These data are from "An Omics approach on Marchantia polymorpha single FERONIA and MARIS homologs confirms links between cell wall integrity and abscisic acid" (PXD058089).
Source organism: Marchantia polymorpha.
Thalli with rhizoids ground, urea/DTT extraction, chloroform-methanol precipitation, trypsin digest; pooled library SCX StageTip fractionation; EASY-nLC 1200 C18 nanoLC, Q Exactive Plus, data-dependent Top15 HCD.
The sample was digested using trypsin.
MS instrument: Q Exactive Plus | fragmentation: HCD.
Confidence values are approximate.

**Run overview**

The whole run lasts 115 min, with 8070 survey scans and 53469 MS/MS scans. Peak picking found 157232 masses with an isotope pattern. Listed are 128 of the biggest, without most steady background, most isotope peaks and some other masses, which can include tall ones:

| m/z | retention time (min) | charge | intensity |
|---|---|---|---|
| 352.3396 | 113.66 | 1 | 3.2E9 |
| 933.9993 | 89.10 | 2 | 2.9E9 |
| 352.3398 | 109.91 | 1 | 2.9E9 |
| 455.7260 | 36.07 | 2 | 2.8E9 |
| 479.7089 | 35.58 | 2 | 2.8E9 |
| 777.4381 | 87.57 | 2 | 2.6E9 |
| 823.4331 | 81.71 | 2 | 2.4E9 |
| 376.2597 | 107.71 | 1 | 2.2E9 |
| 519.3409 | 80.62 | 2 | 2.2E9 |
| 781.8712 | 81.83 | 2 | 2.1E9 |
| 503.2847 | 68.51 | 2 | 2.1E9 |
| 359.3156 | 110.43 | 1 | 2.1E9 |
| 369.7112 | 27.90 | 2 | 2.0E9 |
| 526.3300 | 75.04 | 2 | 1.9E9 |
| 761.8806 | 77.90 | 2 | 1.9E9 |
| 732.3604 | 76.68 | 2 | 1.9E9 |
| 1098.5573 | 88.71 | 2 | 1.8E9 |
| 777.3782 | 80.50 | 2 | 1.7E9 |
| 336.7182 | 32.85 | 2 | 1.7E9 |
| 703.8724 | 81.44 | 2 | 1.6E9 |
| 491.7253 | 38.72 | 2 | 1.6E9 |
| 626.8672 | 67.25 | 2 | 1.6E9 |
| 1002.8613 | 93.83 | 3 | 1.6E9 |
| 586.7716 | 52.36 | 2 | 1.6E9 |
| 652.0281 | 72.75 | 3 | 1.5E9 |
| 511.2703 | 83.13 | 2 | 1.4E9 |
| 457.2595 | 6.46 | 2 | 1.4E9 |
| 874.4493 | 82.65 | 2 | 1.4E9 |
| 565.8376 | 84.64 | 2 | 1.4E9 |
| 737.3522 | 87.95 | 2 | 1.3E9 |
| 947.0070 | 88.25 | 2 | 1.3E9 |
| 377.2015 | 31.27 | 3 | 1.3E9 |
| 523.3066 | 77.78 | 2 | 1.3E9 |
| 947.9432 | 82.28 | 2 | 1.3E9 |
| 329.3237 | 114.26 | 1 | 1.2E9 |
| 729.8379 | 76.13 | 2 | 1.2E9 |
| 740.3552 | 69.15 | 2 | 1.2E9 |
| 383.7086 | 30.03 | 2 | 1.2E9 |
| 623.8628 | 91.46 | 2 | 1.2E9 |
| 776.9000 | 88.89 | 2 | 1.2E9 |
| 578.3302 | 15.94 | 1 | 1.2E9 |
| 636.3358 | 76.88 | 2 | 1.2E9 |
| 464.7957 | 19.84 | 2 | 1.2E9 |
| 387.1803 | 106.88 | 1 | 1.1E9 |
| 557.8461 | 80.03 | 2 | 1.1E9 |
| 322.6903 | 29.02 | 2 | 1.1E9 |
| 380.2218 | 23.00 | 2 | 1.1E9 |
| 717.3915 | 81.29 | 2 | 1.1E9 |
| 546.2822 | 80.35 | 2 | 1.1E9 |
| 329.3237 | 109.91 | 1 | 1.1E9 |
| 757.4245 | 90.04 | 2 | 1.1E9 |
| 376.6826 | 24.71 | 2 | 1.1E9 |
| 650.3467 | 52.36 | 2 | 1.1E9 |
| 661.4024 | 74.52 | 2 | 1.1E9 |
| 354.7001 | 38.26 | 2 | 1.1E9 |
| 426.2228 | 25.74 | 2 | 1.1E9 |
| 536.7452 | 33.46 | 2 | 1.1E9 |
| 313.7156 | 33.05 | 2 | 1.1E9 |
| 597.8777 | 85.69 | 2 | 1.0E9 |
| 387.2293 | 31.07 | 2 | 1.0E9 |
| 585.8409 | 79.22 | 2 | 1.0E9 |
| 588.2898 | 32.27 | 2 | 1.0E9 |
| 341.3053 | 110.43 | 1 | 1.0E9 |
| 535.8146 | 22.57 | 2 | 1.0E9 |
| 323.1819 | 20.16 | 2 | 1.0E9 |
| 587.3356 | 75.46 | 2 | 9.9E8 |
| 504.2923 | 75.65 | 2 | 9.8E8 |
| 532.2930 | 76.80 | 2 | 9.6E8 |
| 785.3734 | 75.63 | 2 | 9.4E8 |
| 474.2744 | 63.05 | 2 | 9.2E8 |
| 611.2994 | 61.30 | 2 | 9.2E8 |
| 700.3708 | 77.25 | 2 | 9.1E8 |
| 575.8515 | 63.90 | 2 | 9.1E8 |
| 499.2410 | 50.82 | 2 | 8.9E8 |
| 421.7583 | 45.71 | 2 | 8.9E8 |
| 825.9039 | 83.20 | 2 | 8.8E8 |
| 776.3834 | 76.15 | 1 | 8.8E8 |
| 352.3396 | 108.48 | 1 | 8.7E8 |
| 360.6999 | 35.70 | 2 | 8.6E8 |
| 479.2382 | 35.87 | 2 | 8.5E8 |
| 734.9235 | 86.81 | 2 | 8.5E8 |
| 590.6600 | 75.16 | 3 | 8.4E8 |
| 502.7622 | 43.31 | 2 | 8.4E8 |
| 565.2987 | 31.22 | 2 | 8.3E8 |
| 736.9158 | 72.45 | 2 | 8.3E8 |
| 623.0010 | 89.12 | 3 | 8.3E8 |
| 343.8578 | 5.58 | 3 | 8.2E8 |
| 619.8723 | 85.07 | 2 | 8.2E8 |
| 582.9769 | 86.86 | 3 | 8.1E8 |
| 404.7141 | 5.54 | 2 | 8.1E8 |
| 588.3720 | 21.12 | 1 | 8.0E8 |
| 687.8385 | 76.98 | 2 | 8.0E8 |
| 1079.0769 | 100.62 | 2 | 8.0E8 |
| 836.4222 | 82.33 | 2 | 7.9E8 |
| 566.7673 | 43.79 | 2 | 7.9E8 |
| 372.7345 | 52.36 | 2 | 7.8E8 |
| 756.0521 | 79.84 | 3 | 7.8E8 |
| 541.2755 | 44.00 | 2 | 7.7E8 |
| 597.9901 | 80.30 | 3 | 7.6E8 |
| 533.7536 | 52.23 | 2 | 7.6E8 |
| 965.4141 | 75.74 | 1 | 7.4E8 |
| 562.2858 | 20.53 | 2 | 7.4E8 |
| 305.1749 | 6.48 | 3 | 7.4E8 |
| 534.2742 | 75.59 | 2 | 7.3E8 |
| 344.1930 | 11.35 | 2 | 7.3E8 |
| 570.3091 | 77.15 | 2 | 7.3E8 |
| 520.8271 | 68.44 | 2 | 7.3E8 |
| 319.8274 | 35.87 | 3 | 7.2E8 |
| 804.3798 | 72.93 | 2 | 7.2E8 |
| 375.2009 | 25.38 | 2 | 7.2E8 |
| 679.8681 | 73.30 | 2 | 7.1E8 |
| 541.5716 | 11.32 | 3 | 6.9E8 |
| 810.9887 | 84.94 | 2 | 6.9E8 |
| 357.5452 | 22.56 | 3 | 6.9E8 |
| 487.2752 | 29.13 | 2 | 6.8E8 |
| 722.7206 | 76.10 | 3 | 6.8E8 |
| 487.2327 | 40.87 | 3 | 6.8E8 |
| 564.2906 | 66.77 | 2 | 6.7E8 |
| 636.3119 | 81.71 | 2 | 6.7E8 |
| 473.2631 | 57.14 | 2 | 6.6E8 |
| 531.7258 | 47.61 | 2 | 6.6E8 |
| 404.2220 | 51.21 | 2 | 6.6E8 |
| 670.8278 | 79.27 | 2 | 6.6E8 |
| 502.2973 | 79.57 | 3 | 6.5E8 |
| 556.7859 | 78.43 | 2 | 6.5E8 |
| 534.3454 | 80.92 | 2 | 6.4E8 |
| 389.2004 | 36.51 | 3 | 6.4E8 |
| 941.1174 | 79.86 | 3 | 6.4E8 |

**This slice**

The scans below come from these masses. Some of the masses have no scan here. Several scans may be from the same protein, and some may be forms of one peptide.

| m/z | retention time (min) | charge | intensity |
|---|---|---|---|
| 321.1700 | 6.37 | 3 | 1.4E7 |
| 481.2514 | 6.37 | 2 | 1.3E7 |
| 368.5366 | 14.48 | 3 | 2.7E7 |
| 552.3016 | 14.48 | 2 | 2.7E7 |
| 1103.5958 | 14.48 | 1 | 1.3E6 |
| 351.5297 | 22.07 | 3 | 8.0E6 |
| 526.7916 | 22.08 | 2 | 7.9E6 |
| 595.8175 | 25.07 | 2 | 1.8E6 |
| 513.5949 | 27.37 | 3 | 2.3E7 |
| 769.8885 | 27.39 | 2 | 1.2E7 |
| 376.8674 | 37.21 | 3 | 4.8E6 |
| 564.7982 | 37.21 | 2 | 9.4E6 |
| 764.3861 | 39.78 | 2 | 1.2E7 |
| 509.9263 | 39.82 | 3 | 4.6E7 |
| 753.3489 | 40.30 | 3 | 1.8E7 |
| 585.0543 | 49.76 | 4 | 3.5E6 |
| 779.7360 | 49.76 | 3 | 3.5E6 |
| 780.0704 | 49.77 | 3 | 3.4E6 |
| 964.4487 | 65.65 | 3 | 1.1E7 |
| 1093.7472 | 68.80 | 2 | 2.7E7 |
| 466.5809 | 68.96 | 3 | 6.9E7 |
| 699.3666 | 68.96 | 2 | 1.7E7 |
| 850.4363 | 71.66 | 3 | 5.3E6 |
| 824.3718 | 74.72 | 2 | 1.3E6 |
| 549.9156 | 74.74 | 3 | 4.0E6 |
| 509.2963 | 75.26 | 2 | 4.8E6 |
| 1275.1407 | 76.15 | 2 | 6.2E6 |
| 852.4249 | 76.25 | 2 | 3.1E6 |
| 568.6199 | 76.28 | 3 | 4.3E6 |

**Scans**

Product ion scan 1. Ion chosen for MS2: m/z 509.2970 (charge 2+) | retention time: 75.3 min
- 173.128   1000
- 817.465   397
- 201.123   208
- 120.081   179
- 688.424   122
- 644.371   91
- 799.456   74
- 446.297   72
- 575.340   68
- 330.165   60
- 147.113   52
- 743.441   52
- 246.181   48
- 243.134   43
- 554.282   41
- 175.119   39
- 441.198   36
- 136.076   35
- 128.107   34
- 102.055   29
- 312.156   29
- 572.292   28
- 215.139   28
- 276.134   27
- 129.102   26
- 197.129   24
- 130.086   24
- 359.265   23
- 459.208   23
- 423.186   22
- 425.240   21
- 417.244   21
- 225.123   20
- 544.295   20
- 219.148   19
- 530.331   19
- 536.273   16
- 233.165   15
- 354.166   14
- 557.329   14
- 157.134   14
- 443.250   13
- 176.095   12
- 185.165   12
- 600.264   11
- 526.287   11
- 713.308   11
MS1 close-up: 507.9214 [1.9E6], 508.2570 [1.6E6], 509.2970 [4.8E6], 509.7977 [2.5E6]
Peak assignments:
| m/z | ion |
|---|---|
| 102.055 | imm. E |
| 129.102 | y1-H2O+ |
| 130.086 | y1-NH3+ |
| 147.113 | y1+ |
| 173.128 | a2+ |
| 201.123 | b2+ |
| 215.139 | y4-NH3++ |
| 225.123 | internal IE-H2O |
| 243.134 | internal IE |
| 246.181 | y2+ |
| 312.156 | b3-H2O+ |
| 330.165 | b3+ |
| 359.265 | y3+ |
| 425.240 | b4-H2O+ |
| 443.250 | b4+ |
| 446.297 | y4+ |
| 459.208 | internal ELES |
| 544.295 | a5+ |
| 554.282 | b5-H2O+ |
| 557.329 | y5-H2O+ |
| 572.292 | b5+ |
| 575.340 | y5+ |
| 688.424 | y6+ |
| 799.456 | y7-H2O+ |
| 817.465 | y7+ |
First choice: SIELESLVK, probability 99%
Protein: Uncharacterized protein (Mp_1g19980, A0AAF6AS39)

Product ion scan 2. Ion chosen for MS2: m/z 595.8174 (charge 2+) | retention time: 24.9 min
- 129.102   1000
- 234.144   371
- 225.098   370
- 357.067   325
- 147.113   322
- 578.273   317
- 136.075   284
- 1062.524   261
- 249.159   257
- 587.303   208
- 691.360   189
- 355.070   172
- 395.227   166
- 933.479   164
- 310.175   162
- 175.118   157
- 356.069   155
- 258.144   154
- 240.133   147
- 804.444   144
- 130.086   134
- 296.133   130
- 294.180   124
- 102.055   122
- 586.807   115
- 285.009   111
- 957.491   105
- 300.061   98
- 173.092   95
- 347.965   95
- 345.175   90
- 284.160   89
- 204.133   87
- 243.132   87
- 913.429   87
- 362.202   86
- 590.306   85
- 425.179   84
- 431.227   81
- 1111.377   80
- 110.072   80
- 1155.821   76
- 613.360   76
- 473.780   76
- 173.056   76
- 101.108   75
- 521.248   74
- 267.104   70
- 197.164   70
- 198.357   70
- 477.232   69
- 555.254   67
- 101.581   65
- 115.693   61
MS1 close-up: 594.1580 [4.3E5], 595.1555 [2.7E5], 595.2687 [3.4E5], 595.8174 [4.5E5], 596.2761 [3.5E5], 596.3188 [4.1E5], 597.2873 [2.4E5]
Peak assignments:
| m/z | ion |
|---|---|
| 101.108 | a1+ |
| 102.055 | imm. E |
| 129.102 | y1-H2O+ |
| 130.086 | y1-NH3+ |
| 147.113 | y1+ |
| 234.144 | y2+ |
| 240.133 | b2-H2O+ |
| 258.144 | b2+ |
| 345.175 | y3-H2O+ |
| 521.248 | y5+ |
| 578.273 | y6+ |
| 586.807 | p-H2O++ |
| 587.303 | p-NH3++ |
| 613.360 | b5+ |
| 691.360 | y7+ |
| 804.444 | y8+ |
| 933.479 | y9+ |
| 957.491 | b9+ |
| 1062.524 | y10+ |
First choice: KEELLGSAESK, probability 99%
Protein: Uncharacterized protein (Mp_1g19980, A0AAF6AS39)

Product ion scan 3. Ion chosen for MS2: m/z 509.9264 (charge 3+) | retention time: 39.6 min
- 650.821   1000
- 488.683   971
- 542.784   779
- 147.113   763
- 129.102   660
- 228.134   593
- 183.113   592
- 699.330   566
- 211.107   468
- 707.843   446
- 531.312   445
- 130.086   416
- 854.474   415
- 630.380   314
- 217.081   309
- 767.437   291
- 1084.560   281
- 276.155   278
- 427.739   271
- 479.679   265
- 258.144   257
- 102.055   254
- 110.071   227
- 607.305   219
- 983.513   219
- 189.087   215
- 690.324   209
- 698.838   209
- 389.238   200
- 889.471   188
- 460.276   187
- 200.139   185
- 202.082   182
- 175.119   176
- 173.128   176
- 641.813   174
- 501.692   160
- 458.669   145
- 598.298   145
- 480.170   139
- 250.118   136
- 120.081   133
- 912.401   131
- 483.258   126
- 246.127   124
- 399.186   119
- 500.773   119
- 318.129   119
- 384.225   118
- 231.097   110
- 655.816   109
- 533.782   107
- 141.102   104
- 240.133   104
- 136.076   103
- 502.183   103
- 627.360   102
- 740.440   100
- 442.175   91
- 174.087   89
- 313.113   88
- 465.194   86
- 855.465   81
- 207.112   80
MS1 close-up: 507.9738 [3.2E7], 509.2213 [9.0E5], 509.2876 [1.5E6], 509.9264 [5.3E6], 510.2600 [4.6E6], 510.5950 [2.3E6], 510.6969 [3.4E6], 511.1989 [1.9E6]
Peak assignments:
| m/z | ion |
|---|---|
| 102.055 | imm. E |
| 110.071 | imm. H |
| 129.102 | y1-H2O+ |
| 130.086 | y1-NH3+ |
| 147.113 | y1+ |
| 174.087 | internal NS-CO |
| 189.087 | internal SE-CO |
| 200.139 | a2+ |
| 202.082 | internal NS |
| 211.107 | b2-NH3+ |
| 217.081 | internal SE |
| 228.134 | b2+ |
| 231.097 | internal ET |
| 258.144 | y2-H2O+ |
| 276.155 | y2+ |
| 318.129 | internal SET |
| 384.225 | y7++ |
| 389.238 | y3+ |
| 427.739 | y8++ |
| 460.276 | y4+ |
| 483.258 | y9-H2O++ |
| 531.312 | y5+ |
| 533.782 | y10-H2O++ |
| 542.784 | y10++ |
| 598.298 | y11-H2O++ |
| 607.305 | y11++ |
| 630.380 | y6+ |
| 641.813 | y12-H2O++ |
| 650.821 | y12++ |
| 698.838 | y13-H2O++ |
| 699.330 | y13-NH3++ |
| 707.843 | y13++ |
| 767.437 | y7+ |
| 854.474 | y8+ |
| 983.513 | y9+ |
| 1084.560 | y10+ |
First choice: LNSETESHVAALEK, probability 99%
Protein: Uncharacterized protein (Mp_1g19980, A0AAF6AS39)

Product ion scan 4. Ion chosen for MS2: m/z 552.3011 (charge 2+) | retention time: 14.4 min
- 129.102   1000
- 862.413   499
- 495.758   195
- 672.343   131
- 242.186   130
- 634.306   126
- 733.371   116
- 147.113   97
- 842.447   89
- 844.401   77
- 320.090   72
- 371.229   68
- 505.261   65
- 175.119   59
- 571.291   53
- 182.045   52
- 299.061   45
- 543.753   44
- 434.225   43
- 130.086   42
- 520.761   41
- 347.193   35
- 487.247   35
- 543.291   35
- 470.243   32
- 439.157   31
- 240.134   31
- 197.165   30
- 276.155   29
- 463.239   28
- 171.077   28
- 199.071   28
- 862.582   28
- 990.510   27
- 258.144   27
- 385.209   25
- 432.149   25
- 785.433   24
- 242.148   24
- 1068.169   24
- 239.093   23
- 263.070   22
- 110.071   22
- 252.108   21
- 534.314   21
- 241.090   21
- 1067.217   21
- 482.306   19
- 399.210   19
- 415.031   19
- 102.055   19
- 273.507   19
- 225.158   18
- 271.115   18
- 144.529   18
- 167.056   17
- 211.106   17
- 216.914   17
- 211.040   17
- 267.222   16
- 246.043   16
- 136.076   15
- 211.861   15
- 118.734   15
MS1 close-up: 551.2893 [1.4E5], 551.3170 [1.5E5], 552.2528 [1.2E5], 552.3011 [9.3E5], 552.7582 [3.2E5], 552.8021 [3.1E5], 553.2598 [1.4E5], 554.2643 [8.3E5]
Peak assignments:
| m/z | ion |
|---|---|
| 102.055 | imm. E |
| 129.102 | y1-H2O+ |
| 130.086 | y1-NH3+ |
| 147.113 | y1+ |
| 225.158 | b2-NH3+ |
| 242.186 | b2+ |
| 258.144 | y2-H2O+ |
| 276.155 | y2+ |
| 347.193 | y3+ |
| 371.229 | b3+ |
| 434.225 | y4+ |
| 470.243 | b9-H2O++ |
| 487.247 | y5-H2O+ |
| 495.758 | y9++ |
| 505.261 | y5+ |
| 543.291 | p-H2O++ |
| 634.306 | y6+ |
| 733.371 | y7+ |
| 844.401 | y8-H2O+ |
| 862.413 | y8+ |
| 990.510 | y9+ |
First choice: LKEVEASAEK, probability 99%
Protein: Uncharacterized protein (Mp_1g19980, A0AAF6AS39)

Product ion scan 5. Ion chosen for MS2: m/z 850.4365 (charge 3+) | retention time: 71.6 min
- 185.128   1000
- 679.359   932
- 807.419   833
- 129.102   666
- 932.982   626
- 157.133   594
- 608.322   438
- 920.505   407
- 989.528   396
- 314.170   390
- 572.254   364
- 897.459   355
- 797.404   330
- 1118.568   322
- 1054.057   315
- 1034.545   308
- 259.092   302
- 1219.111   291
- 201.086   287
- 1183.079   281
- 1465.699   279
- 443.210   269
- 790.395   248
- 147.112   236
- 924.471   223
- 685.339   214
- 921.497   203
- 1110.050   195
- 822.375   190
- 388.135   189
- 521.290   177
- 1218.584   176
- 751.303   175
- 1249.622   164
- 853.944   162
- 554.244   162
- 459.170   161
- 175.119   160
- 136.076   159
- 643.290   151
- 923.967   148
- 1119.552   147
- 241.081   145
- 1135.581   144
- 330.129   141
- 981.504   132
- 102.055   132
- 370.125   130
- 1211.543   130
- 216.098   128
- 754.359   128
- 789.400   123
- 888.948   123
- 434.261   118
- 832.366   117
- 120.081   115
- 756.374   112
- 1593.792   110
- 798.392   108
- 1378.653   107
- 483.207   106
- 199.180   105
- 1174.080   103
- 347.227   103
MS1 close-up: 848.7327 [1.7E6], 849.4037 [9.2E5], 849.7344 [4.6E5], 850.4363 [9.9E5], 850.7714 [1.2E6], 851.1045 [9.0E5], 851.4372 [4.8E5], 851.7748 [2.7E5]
Peak assignments:
| m/z | ion |
|---|---|
| 102.055 | imm. E |
| 129.102 | y1-H2O+ |
| 147.112 | y1+ |
| 157.133 | a2+ |
| 185.128 | b2+ |
| 201.086 | internal AE |
| 216.098 | internal NT |
| 241.081 | internal EE-H2O |
| 259.092 | internal EE |
| 314.170 | b3+ |
| 330.129 | internal AEE |
| 347.227 | y3+ |
| 370.125 | internal EEE-H2O |
| 388.135 | internal EEE |
| 434.261 | y4+ |
| 443.210 | b4+ |
| 459.170 | internal AEEE |
| 521.290 | y5+ |
| 554.244 | b5-H2O+ |
| 572.254 | b5+ |
| 608.322 | y6+ |
| 679.359 | y7+ |
| 685.339 | b6+ |
| 756.374 | b7+ |
| 789.400 | y8-H2O+ |
| 790.395 | y8-NH3+ |
| 797.404 | y15++ |
| 807.419 | y8+ |
| 853.944 | y16++ |
| 888.948 | y17-NH3++ |
| 897.459 | y17++ |
| 920.505 | y9+ |
| 923.967 | y18-H2O++ |
| 924.471 | y18-NH3++ |
| 932.982 | y18++ |
| 989.528 | y19++ |
| 1034.545 | y10+ |
| 1054.057 | y20++ |
| 1110.050 | y21-NH3++ |
| 1118.568 | y21++ |
| 1135.581 | y11+ |
| 1174.080 | y22-H2O++ |
| 1183.079 | y22++ |
| 1249.622 | y12+ |
| 1465.699 | y14+ |
| 1593.792 | y15+ |
First choice: LAEEELASLKSENTNLQASSSTVK, probability 99%
Protein: Uncharacterized protein (Mp_1g19980, A0AAF6AS39)

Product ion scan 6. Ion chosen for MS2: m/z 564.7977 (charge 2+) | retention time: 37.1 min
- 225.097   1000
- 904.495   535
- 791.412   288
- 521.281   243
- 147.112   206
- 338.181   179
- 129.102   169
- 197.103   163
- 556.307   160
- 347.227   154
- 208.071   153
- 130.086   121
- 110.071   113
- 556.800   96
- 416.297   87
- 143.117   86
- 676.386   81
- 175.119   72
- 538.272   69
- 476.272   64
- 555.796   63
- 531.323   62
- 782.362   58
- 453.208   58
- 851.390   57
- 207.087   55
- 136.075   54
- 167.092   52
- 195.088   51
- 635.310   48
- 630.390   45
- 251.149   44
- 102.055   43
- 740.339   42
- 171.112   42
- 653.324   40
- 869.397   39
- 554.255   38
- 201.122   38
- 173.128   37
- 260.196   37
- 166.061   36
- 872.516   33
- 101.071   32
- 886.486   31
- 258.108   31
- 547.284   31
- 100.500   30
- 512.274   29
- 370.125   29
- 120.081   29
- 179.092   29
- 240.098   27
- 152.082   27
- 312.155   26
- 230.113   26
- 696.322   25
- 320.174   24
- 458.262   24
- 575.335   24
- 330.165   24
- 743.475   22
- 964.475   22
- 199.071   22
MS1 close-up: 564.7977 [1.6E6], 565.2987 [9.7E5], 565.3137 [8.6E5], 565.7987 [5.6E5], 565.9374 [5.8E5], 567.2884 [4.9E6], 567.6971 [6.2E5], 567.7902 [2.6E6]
Peak assignments:
| m/z | ion |
|---|---|
| 102.055 | imm. E |
| 110.071 | imm. H |
| 129.102 | y1-H2O+ |
| 130.086 | y1-NH3+ |
| 147.112 | y1+ |
| 173.128 | internal TV-CO |
| 197.103 | a2+ |
| 201.122 | internal TV |
| 207.087 | b2-H2O+ |
| 225.097 | b2+ |
| 251.149 | internal HL |
| 260.196 | y2+ |
| 312.155 | internal LDT-H2O |
| 320.174 | b3-H2O+ |
| 330.165 | internal LDT |
| 338.181 | b3+ |
| 347.227 | y3+ |
| 453.208 | b4+ |
| 458.262 | y4-H2O+ |
| 476.272 | y4+ |
| 512.274 | y9-H2O++ |
| 521.281 | y9++ |
| 554.255 | b5+ |
| 555.796 | p-H2O++ |
| 575.335 | y5+ |
| 635.310 | b6-H2O+ |
| 653.324 | b6+ |
| 676.386 | y6+ |
| 782.362 | b7+ |
| 791.412 | y7+ |
| 851.390 | b8-H2O+ |
| 869.397 | b8+ |
| 886.486 | y8-H2O+ |
| 904.495 | y8+ |
| 964.475 | b9-H2O+ |
First choice: SHLDTVESLK, probability 99%
Protein: Uncharacterized protein (Mp_1g19980, A0AAF6AS39)
Probable second peptide in the scan: QEELVDIRK [z=2] - b2+ 258.108, y3+ 416.297, y4+ 531.323, y5+ 630.390, y6+ 743.475, y7+ 872.516

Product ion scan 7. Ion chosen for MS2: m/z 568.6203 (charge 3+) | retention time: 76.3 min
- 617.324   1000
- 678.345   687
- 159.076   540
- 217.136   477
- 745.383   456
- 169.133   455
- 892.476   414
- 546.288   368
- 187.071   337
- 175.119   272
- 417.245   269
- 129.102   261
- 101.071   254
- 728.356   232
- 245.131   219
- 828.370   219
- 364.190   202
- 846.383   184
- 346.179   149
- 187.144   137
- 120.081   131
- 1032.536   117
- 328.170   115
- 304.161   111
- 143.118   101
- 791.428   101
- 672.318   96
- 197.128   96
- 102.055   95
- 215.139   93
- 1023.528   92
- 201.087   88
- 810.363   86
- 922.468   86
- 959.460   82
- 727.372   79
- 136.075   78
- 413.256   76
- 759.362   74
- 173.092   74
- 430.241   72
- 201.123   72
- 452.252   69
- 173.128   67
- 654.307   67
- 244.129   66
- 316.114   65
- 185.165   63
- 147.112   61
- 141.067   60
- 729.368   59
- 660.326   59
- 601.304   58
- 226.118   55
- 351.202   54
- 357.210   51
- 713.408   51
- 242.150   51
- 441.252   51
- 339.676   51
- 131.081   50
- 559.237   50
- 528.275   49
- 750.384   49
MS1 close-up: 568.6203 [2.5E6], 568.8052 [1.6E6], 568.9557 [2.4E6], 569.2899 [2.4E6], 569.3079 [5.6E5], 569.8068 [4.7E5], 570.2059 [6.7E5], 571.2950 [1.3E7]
Peak assignments:
| m/z | ion |
|---|---|
| 101.071 | imm. Q |
| 102.055 | imm. E |
| 159.076 | a2+ |
| 173.092 | internal AE-CO |
| 173.128 | internal IS-CO |
| 175.119 | y1+ |
| 187.071 | b2+ |
| 201.087 | internal AE |
| 201.123 | internal IS |
| 242.150 | internal LQ |
| 244.129 | internal DK |
| 304.161 | y2+ |
| 316.114 | b3+ |
| 364.190 | y6-H2O++ |
| 417.245 | y3+ |
| 528.275 | y4-H2O+ |
| 546.288 | y4+ |
| 559.237 | b5+ |
| 617.324 | y5+ |
| 654.307 | b6-H2O+ |
| 672.318 | b6+ |
| 727.372 | y6-H2O+ |
| 728.356 | y6-NH3+ |
| 745.383 | y6+ |
| 750.384 | y13-H2O++ |
| 828.370 | b8-H2O+ |
| 846.383 | b8+ |
| 959.460 | b9+ |
| 1032.536 | y9+ |
First choice: DAEDKISSLQAELER, probability 99%
Protein: Uncharacterized protein (Mp_1g19980, A0AAF6AS39)

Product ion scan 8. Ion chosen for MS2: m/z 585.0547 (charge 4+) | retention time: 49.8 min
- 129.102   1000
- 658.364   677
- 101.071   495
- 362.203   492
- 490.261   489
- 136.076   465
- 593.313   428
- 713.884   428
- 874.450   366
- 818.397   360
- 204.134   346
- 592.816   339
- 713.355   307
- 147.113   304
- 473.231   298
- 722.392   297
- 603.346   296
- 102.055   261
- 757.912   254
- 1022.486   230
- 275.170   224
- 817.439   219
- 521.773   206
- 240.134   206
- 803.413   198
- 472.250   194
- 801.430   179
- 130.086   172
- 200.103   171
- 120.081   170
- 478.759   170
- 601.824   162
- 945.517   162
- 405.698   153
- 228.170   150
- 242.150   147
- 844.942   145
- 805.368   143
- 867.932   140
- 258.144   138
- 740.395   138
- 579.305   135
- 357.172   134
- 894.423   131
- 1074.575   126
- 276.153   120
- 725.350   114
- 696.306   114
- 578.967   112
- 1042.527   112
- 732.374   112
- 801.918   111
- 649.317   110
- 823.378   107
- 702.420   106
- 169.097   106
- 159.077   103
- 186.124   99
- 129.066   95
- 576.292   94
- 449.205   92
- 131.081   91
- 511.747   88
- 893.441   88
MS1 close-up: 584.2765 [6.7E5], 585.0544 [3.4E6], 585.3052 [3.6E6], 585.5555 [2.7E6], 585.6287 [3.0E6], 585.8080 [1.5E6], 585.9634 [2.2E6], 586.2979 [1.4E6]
Peak assignments:
| m/z | ion |
|---|---|
| 101.071 | imm. Q |
| 102.055 | imm. E |
| 129.066 | internal AG |
| 129.102 | y1-H2O+ |
| 130.086 | y1-NH3+ |
| 131.081 | internal SA-CO |
| 136.076 | imm. Y |
| 147.113 | y1+ |
| 159.077 | internal SA |
| 186.124 | y2-H2O+ |
| 200.103 | internal AQ |
| 204.134 | y2+ |
| 228.170 | b2+ |
| 242.150 | internal QL |
| 258.144 | y3-NH3+ |
| 275.170 | y3+ |
| 362.203 | y4+ |
| 472.250 | y5-H2O+ |
| 473.231 | y5-NH3+ |
| 490.261 | y5+ |
| 511.747 | b9++ |
| 592.816 | y11-H2O++ |
| 593.313 | y11-NH3++ |
| 601.824 | y11++ |
| 603.346 | y6+ |
| 649.317 | b5+ |
| 658.364 | y12++ |
| 702.420 | y7+ |
| 713.884 | y13-NH3++ |
| 722.392 | y13++ |
| 757.912 | y14++ |
| 801.430 | y15++ |
| 805.368 | b7-H2O+ |
| 817.439 | y8+ |
| 818.397 | b14++ |
| 823.378 | b7+ |
| 844.942 | y16++ |
| 867.932 | b15++ |
| 894.423 | b8+ |
| 1022.486 | b9+ |
| 1074.575 | y10+ |
First choice: VKEYESSAQLQEKDVIQSAGK, probability 99%
Protein: Uncharacterized protein (Mp_1g19980, A0AAF6AS39)

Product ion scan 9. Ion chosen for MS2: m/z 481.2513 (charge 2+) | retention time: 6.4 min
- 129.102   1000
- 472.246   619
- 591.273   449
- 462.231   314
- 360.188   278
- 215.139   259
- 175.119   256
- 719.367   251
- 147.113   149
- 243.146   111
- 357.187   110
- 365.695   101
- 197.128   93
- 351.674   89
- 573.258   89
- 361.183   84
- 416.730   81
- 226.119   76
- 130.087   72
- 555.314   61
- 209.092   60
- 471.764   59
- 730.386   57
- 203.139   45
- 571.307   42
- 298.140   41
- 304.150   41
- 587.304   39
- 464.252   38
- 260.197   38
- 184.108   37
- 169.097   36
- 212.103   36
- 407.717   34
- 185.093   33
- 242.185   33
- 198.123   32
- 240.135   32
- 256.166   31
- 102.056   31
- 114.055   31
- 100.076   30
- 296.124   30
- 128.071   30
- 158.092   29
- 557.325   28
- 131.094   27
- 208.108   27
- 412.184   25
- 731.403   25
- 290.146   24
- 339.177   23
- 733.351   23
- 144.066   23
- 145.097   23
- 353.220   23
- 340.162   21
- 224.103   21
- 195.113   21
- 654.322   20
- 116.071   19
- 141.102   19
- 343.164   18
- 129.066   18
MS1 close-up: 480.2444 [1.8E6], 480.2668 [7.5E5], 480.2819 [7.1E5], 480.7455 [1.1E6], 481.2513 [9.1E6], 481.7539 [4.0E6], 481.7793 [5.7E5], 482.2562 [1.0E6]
Peak assignments:
| m/z | ion |
|---|---|
| 102.056 | a1+ |
| 158.092 | y1-NH3+ |
| 175.119 | y1+ |
| 215.139 | a2+ |
| 242.185 | internal LK |
| 290.146 | y2+ |
| 351.674 | y6-NH3++ |
| 353.220 | b3-H2O+ |
| 360.188 | y6++ |
| 361.183 | y3+ |
| 416.730 | y7++ |
| 462.231 | y4+ |
| 472.246 | p-H2O++ |
| 573.258 | y5-H2O+ |
| 591.273 | y5+ |
| 719.367 | y6+ |
First choice: ELKETADR, probability 99%
Protein: Uncharacterized protein (Mp_1g19980, A0AAF6AS39)

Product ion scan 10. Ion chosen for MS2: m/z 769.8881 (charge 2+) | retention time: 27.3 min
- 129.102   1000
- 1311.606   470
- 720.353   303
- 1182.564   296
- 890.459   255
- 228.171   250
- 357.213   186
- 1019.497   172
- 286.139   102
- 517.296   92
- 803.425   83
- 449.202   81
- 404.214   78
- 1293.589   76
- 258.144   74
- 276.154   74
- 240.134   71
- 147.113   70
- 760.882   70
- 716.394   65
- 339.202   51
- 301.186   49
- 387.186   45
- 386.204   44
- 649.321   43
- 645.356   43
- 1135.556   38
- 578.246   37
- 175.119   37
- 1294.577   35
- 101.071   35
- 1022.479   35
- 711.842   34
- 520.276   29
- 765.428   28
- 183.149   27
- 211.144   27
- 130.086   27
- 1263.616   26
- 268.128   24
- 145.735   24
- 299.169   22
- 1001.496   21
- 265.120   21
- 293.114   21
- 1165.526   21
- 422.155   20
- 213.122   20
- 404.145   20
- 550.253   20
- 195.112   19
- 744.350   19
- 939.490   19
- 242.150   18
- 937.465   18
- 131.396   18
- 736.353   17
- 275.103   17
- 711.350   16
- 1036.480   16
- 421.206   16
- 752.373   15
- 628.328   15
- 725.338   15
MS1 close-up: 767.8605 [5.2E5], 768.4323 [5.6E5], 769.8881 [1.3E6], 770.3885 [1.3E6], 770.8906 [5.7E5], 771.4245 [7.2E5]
Relative to scan 8, this peptide measures about 798.43 Da lighter. Recurring here: scan 8's b2+, b5+, b9+ and y1+. Moved by the same mass: that scan's y10+ to 276.154 (y2+ here).
Peak assignments:
| m/z | ion |
|---|---|
| 101.071 | imm. Q |
| 129.102 | y1-H2O+ |
| 130.086 | y1-NH3+ |
| 147.113 | y1+ |
| 211.144 | b2-NH3+ |
| 228.171 | b2+ |
| 242.150 | internal QL |
| 258.144 | y2-H2O+ |
| 265.120 | internal EY-CO |
| 275.103 | internal EY-H2O |
| 276.154 | y2+ |
| 293.114 | internal EY |
| 339.202 | b3-H2O+ |
| 357.213 | b3+ |
| 386.204 | y3-H2O+ |
| 387.186 | y3-NH3+ |
| 404.145 | internal EYE-H2O |
| 404.214 | y3+ |
| 421.206 | internal KEY |
| 422.155 | internal EYE |
| 517.296 | y4+ |
| 520.276 | b4+ |
| 550.253 | internal KEYE |
| 628.328 | y5-NH3+ |
| 645.356 | y5+ |
| 649.321 | b5+ |
| 711.350 | y12-H2O++ |
| 711.842 | y12-NH3++ |
| 716.394 | y6+ |
| 720.353 | y12++ |
| 736.353 | b6+ |
| 760.882 | p-H2O++ |
| 803.425 | y7+ |
| 890.459 | y8+ |
| 1001.496 | y9-H2O+ |
| 1019.497 | y9+ |
| 1022.479 | b9+ |
| 1135.556 | b10+ |
| 1165.526 | y10-NH3+ |
| 1182.564 | y10+ |
| 1263.616 | b11+ |
| 1293.589 | y11-H2O+ |
| 1294.577 | y11-NH3+ |
| 1311.606 | y11+ |
First choice: VKEYESSAQLQEK, probability 99%
Protein: Uncharacterized protein (Mp_1g19980, A0AAF6AS39)

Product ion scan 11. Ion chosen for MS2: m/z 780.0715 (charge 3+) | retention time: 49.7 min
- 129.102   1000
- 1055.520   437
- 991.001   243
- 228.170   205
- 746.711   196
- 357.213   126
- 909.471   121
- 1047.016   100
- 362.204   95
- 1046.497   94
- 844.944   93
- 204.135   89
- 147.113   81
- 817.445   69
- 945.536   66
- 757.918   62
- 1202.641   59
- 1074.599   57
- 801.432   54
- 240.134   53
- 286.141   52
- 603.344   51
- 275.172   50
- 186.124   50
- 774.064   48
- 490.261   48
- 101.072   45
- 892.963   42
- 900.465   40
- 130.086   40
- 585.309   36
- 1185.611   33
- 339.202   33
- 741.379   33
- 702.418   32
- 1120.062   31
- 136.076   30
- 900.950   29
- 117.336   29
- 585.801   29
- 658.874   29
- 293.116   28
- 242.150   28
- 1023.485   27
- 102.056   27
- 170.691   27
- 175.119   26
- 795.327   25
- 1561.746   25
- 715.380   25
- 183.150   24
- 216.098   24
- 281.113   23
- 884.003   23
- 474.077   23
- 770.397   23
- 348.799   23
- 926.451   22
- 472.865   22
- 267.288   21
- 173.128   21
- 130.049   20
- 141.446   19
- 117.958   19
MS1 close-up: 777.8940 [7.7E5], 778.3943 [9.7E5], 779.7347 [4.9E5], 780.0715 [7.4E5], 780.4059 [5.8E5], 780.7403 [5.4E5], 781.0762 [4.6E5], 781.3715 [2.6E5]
Peak assignments:
| m/z | ion |
|---|---|
| 101.072 | imm. Q |
| 102.056 | imm. E |
| 129.102 | y1-H2O+ |
| 130.086 | y1-NH3+ |
| 136.076 | imm. Y |
| 147.113 | y1+ |
| 186.124 | y2-H2O+ |
| 204.135 | y2+ |
| 216.098 | internal QS |
| 228.170 | b2+ |
| 242.150 | internal QL |
| 275.172 | y3+ |
| 293.116 | internal EY |
| 339.202 | b3-H2O+ |
| 357.213 | b3+ |
| 362.204 | y4+ |
| 490.261 | y5+ |
| 603.344 | y6+ |
| 702.418 | y7+ |
| 746.711 | y20+++ |
| 757.918 | y14++ |
| 774.064 | p-NH3+++ |
| 801.432 | y15++ |
| 817.445 | y8+ |
| 844.944 | y16++ |
| 900.465 | y17-H2O++ |
| 900.950 | y17-NH3++ |
| 909.471 | y17++ |
| 945.536 | y9+ |
| 991.001 | y18++ |
| 1047.016 | y19-NH3++ |
| 1055.520 | y19++ |
| 1185.611 | y11-NH3+ |
| 1202.641 | y11+ |
First choice: VKEYESSAQLQEKDVIQSAGK with an M+1 precursor, probability 99%
Protein: Uncharacterized protein (Mp_1g19980, A0AAF6AS39)

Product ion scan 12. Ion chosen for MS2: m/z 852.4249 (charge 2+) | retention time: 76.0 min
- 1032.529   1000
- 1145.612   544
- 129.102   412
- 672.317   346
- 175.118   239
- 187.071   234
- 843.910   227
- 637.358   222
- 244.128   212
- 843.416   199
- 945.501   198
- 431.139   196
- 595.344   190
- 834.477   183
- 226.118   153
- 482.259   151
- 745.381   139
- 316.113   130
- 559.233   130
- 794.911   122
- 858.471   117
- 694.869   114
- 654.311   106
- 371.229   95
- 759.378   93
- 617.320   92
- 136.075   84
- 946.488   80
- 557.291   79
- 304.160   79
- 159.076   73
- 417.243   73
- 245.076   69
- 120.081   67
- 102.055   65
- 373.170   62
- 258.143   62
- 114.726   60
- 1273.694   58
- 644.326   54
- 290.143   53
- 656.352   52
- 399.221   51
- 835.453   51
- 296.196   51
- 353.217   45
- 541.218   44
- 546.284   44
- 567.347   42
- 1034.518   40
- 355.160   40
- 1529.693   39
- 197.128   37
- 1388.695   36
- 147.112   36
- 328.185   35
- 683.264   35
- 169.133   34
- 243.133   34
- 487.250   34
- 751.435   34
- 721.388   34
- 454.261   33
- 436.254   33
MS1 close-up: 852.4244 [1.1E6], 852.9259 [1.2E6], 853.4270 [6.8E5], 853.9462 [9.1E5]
Same neutral mass as scan 7, in a different charge state and at about the same time. Shared peaks include that scan's b6+, y1+, y2+, y3+, y4+, y5+, y6+ and y9+.
Peak assignments:
| m/z | ion |
|---|---|
| 102.055 | imm. E |
| 159.076 | a2+ |
| 175.118 | y1+ |
| 187.071 | b2+ |
| 243.133 | internal EL |
| 244.128 | internal DK |
| 245.076 | internal ED |
| 304.160 | y2+ |
| 316.113 | b3+ |
| 355.160 | internal EDK-H2O |
| 373.170 | internal EDK |
| 417.243 | y3+ |
| 431.139 | b4+ |
| 541.218 | b5-H2O+ |
| 546.284 | y4+ |
| 559.233 | b5+ |
| 617.320 | y5+ |
| 637.358 | y11++ |
| 644.326 | a6+ |
| 654.311 | b6-H2O+ |
| 672.317 | b6+ |
| 694.869 | y12++ |
| 745.381 | y6+ |
| 794.911 | y14++ |
| 843.416 | p-H2O++ |
| 843.910 | p-NH3++ |
| 858.471 | y7+ |
| 945.501 | y8+ |
| 1032.529 | y9+ |
| 1145.612 | y10+ |
First choice: DAEDKISSLQAELER, probability 99%
Protein: Uncharacterized protein (Mp_1g19980, A0AAF6AS39)

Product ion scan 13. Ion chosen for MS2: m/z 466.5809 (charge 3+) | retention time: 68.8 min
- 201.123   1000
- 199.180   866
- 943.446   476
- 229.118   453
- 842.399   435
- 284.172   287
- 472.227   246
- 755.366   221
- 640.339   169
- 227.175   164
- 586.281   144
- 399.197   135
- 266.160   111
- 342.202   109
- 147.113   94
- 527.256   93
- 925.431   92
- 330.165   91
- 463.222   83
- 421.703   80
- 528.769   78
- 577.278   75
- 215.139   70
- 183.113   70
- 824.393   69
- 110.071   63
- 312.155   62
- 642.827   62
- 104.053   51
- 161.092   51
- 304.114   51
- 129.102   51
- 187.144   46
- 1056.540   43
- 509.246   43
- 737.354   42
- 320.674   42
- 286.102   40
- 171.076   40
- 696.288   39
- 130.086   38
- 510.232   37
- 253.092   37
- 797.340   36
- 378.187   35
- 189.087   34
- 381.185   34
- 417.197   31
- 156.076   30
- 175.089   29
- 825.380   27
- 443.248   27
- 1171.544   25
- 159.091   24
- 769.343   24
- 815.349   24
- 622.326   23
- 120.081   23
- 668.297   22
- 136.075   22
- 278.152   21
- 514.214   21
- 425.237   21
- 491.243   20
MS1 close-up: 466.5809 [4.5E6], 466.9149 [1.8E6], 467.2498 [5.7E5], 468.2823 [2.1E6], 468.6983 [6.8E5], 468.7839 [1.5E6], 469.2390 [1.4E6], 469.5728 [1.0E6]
Peak assignments:
| m/z | ion |
|---|---|
| 110.071 | imm. H |
| 129.102 | y1-H2O+ |
| 130.086 | y1-NH3+ |
| 147.113 | y1+ |
| 161.092 | internal TS-CO |
| 171.076 | internal TS-H2O |
| 187.144 | internal LT-CO |
| 189.087 | internal TS |
| 199.180 | a2+ |
| 201.123 | internal LD-CO |
| 215.139 | internal LT |
| 227.175 | b2+ |
| 229.118 | internal LD |
| 253.092 | internal DH |
| 266.160 | y2-H2O+ |
| 284.172 | y2+ |
| 286.102 | internal TSD-H2O |
| 304.114 | internal TSD |
| 312.155 | internal DLT-H2O |
| 320.674 | y5++ |
| 330.165 | internal DLT |
| 342.202 | b3+ |
| 378.187 | y6++ |
| 381.185 | y3-H2O+ |
| 399.197 | y3+ |
| 417.197 | internal DLTS |
| 421.703 | y7++ |
| 443.248 | internal LDLT |
| 463.222 | y8-H2O++ |
| 472.227 | y8++ |
| 509.246 | y4-H2O+ |
| 510.232 | y4-NH3+ |
| 527.256 | y4+ |
| 528.769 | y9++ |
| 577.278 | y10-H2O++ |
| 586.281 | y10++ |
| 622.326 | y5-H2O+ |
| 640.339 | y5+ |
| 642.827 | y11++ |
| 737.354 | y6-H2O+ |
| 755.366 | y6+ |
| 824.393 | y7-H2O+ |
| 825.380 | y7-NH3+ |
| 842.399 | y7+ |
| 925.431 | y8-H2O+ |
| 943.446 | y8+ |
| 1056.540 | y9+ |
First choice: LLDLTSDLQDHK, probability 99%
Protein: Uncharacterized protein (Mp_1g19980, A0AAF6AS39)

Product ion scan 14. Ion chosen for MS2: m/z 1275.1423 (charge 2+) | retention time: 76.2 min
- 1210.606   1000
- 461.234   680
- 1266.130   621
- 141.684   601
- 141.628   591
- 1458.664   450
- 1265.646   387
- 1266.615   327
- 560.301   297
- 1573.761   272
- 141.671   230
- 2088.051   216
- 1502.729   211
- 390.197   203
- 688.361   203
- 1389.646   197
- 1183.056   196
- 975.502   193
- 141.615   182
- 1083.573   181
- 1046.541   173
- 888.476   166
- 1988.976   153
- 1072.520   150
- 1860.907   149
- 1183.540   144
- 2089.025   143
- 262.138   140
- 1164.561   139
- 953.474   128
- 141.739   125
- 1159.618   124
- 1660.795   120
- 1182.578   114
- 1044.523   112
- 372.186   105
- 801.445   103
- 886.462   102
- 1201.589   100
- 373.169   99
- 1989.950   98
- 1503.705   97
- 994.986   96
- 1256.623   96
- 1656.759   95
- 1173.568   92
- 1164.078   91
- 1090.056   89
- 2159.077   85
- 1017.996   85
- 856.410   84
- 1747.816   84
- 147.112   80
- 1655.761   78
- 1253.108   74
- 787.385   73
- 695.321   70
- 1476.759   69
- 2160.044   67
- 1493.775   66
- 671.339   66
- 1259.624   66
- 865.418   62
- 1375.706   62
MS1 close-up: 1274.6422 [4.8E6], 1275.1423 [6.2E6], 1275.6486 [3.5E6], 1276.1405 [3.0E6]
Peak assignments:
| m/z | ion |
|---|---|
| 147.112 | y1+ |
| 262.138 | y2+ |
| 372.186 | y3-H2O+ |
| 373.169 | y3-NH3+ |
| 390.197 | y3+ |
| 461.234 | y4+ |
| 560.301 | y5+ |
| 671.339 | y6-NH3+ |
| 688.361 | y6+ |
| 695.321 | b13++ |
| 787.385 | b15++ |
| 801.445 | y7+ |
| 865.418 | b17-H2O++ |
| 886.462 | b8+ |
| 888.476 | y8+ |
| 953.474 | y18++ |
| 975.502 | y9+ |
| 994.986 | b19++ |
| 1017.996 | y19++ |
| 1044.523 | b20++ |
| 1046.541 | y10+ |
| 1072.520 | b10+ |
| 1159.618 | y11+ |
| 1173.568 | b11+ |
| 1182.578 | y22++ |
| 1201.589 | b23++ |
| 1266.130 | p-NH3++ |
| 1375.706 | y13+ |
| 1389.646 | b13+ |
| 1476.759 | y14+ |
| 1502.729 | b14+ |
| 1573.761 | b15+ |
| 1660.795 | b16+ |
| 1747.816 | b17+ |
| 1860.907 | b18+ |
| 1988.976 | b19+ |
| 2088.051 | b20+ |
| 2159.077 | b21+ |
First choice: IASLEESRGETSELASSLQVAQDK with an M+1 precursor, probability 99%
Protein: Uncharacterized protein (Mp_1g19980, A0AAF6AS39)

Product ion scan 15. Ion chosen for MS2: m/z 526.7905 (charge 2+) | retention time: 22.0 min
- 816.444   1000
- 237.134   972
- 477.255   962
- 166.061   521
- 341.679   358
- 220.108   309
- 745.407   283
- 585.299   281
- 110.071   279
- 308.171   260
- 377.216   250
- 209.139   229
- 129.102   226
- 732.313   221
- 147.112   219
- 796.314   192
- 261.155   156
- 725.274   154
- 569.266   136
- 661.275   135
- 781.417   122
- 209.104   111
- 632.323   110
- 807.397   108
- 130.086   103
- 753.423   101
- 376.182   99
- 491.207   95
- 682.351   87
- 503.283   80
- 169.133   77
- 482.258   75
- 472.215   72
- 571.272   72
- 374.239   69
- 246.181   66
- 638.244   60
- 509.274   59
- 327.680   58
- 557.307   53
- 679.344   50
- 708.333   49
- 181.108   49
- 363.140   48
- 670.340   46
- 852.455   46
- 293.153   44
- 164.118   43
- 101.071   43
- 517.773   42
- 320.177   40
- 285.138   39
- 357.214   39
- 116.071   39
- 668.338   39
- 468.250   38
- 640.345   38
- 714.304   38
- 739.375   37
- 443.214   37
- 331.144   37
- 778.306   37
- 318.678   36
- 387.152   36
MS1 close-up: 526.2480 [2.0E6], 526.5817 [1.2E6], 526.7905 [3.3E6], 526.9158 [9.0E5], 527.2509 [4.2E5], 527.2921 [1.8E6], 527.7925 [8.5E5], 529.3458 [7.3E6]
Peak assignments:
| m/z | ion |
|---|---|
| 101.071 | imm. Q |
| 110.071 | imm. H |
| 129.102 | y1-H2O+ |
| 130.086 | y1-NH3+ |
| 147.112 | y1+ |
| 181.108 | internal HA-CO |
| 209.104 | internal HA |
| 209.139 | a2+ |
| 237.134 | b2+ |
| 246.181 | y2+ |
| 308.171 | b3+ |
| 357.214 | y3-NH3+ |
| 374.239 | y3+ |
| 387.152 | internal EEQ |
| 443.214 | internal ALEE |
| 468.250 | y8-H2O++ |
| 477.255 | y8++ |
| 503.283 | y4+ |
| 632.323 | y5+ |
| 679.344 | b6+ |
| 745.407 | y6+ |
| 807.397 | b7+ |
| 816.444 | y7+ |
First choice: VHALEEQVK, probability 99%
Protein: Uncharacterized protein (Mp_1g19980, A0AAF6AS39)

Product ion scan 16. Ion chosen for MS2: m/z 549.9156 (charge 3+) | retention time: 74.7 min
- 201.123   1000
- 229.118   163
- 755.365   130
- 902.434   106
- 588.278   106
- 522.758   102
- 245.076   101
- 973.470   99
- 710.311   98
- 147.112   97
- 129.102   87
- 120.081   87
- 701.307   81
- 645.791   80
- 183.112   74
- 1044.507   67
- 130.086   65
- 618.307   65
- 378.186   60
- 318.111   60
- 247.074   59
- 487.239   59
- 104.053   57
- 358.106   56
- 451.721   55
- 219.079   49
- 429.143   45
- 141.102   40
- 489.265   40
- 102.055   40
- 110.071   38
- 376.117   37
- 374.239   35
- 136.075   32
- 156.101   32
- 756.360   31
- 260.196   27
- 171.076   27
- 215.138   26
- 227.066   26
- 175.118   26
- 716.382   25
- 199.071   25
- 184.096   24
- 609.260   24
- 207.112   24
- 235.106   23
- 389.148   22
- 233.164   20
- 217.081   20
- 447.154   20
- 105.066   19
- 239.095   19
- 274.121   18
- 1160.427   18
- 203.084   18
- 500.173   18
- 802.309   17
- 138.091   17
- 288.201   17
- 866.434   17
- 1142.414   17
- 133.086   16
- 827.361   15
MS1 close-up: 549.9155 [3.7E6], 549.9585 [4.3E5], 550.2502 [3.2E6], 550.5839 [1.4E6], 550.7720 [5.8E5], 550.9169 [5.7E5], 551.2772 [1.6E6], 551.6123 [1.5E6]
Peak assignments:
| m/z | ion |
|---|---|
| 102.055 | imm. E |
| 104.053 | imm. M |
| 110.071 | imm. H |
| 120.081 | imm. F |
| 129.102 | y1-H2O+ |
| 130.086 | y1-NH3+ |
| 147.112 | y1+ |
| 201.123 | a2+ |
| 203.084 | internal MA |
| 217.081 | internal ED-CO |
| 219.079 | internal DM-CO |
| 227.066 | internal ED-H2O |
| 229.118 | b2+ |
| 245.076 | internal ED |
| 247.074 | internal DM |
| 260.196 | y2+ |
| 274.121 | internal MAA |
| 318.111 | internal DMA |
| 358.106 | internal EDM-H2O |
| 374.239 | y3+ |
| 376.117 | internal EDM |
| 378.186 | y6++ |
| 389.148 | internal DMAA |
| 447.154 | internal EDMA |
| 451.721 | y7++ |
| 487.239 | y8++ |
| 489.265 | y4+ |
| 522.758 | y9++ |
| 588.278 | y10++ |
| 618.307 | y5+ |
| 645.791 | y11++ |
| 701.307 | y12-H2O++ |
| 710.311 | y12++ |
| 755.365 | y6+ |
| 902.434 | y7+ |
| 973.470 | y8+ |
| 1044.507 | y9+ |
First choice: DLEDMAAFHEDNLK, probability 99%
Protein: Uncharacterized protein (Mp_1g19980, A0AAF6AS39)

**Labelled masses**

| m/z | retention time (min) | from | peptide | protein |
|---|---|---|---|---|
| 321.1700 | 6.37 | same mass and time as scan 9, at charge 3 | ELKETADR | Uncharacterized protein (A0AAF6AS39) |
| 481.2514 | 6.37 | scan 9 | ELKETADR | Uncharacterized protein (A0AAF6AS39) |
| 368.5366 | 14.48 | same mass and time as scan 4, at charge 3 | LKEVEASAEK | Uncharacterized protein (A0AAF6AS39) |
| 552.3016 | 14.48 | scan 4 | LKEVEASAEK | Uncharacterized protein (A0AAF6AS39) |
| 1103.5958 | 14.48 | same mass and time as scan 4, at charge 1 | LKEVEASAEK | Uncharacterized protein (A0AAF6AS39) |
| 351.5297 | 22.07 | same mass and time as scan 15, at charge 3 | VHALEEQVK | Uncharacterized protein (A0AAF6AS39) |
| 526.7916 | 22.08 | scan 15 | VHALEEQVK | Uncharacterized protein (A0AAF6AS39) |
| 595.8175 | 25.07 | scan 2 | KEELLGSAESK | Uncharacterized protein (A0AAF6AS39) |
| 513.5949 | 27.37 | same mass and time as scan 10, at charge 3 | VKEYESSAQLQEK | Uncharacterized protein (A0AAF6AS39) |
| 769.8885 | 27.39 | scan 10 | VKEYESSAQLQEK | Uncharacterized protein (A0AAF6AS39) |
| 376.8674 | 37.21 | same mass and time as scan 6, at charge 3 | SHLDTVESLK | Uncharacterized protein (A0AAF6AS39) |
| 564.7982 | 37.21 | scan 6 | SHLDTVESLK | Uncharacterized protein (A0AAF6AS39) |
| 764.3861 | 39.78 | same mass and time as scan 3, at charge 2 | LNSETESHVAALEK | Uncharacterized protein (A0AAF6AS39) |
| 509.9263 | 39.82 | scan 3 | LNSETESHVAALEK | Uncharacterized protein (A0AAF6AS39) |
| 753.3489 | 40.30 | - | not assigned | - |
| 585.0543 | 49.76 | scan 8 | VKEYESSAQLQEKDVIQSAGK | Uncharacterized protein (A0AAF6AS39) |
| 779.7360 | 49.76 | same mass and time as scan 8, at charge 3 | VKEYESSAQLQEKDVIQSAGK | Uncharacterized protein (A0AAF6AS39) |
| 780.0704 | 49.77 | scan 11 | VKEYESSAQLQEKDVIQSAGK with an M+1 precursor | Uncharacterized protein (A0AAF6AS39) |
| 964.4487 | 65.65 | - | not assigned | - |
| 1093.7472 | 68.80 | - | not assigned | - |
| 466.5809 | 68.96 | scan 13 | LLDLTSDLQDHK | Uncharacterized protein (A0AAF6AS39) |
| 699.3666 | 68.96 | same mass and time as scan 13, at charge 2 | LLDLTSDLQDHK | Uncharacterized protein (A0AAF6AS39) |
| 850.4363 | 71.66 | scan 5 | LAEEELASLKSENTNLQASSSTVK | Uncharacterized protein (A0AAF6AS39) |
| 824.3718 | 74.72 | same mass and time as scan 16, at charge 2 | DLEDMAAFHEDNLK | Uncharacterized protein (A0AAF6AS39) |
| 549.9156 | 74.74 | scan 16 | DLEDMAAFHEDNLK | Uncharacterized protein (A0AAF6AS39) |
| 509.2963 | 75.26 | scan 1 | SIELESLVK | Uncharacterized protein (A0AAF6AS39) |
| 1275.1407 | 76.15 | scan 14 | IASLEESRGETSELASSLQVAQDK with an M+1 precursor | Uncharacterized protein (A0AAF6AS39) |
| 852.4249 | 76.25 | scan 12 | DAEDKISSLQAELER | Uncharacterized protein (A0AAF6AS39) |
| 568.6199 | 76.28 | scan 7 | DAEDKISSLQAELER | Uncharacterized protein (A0AAF6AS39) |

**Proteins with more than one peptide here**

- Scans 1, 2, 3, 4, 5, 6, 7, 8, 9, 10, 11, 12, 13, 14, 15 and 16: 14 peptides of Uncharacterized protein (Mp_1g19980, A0AAF6AS39). These scans cover residues 75-83, 110-121, 166-175, 189-212, 214-228, 317-330, 377-387, 408-415, 437-445, 453-462, 472-495, 512-525 and 580-600 of its 1114 residues.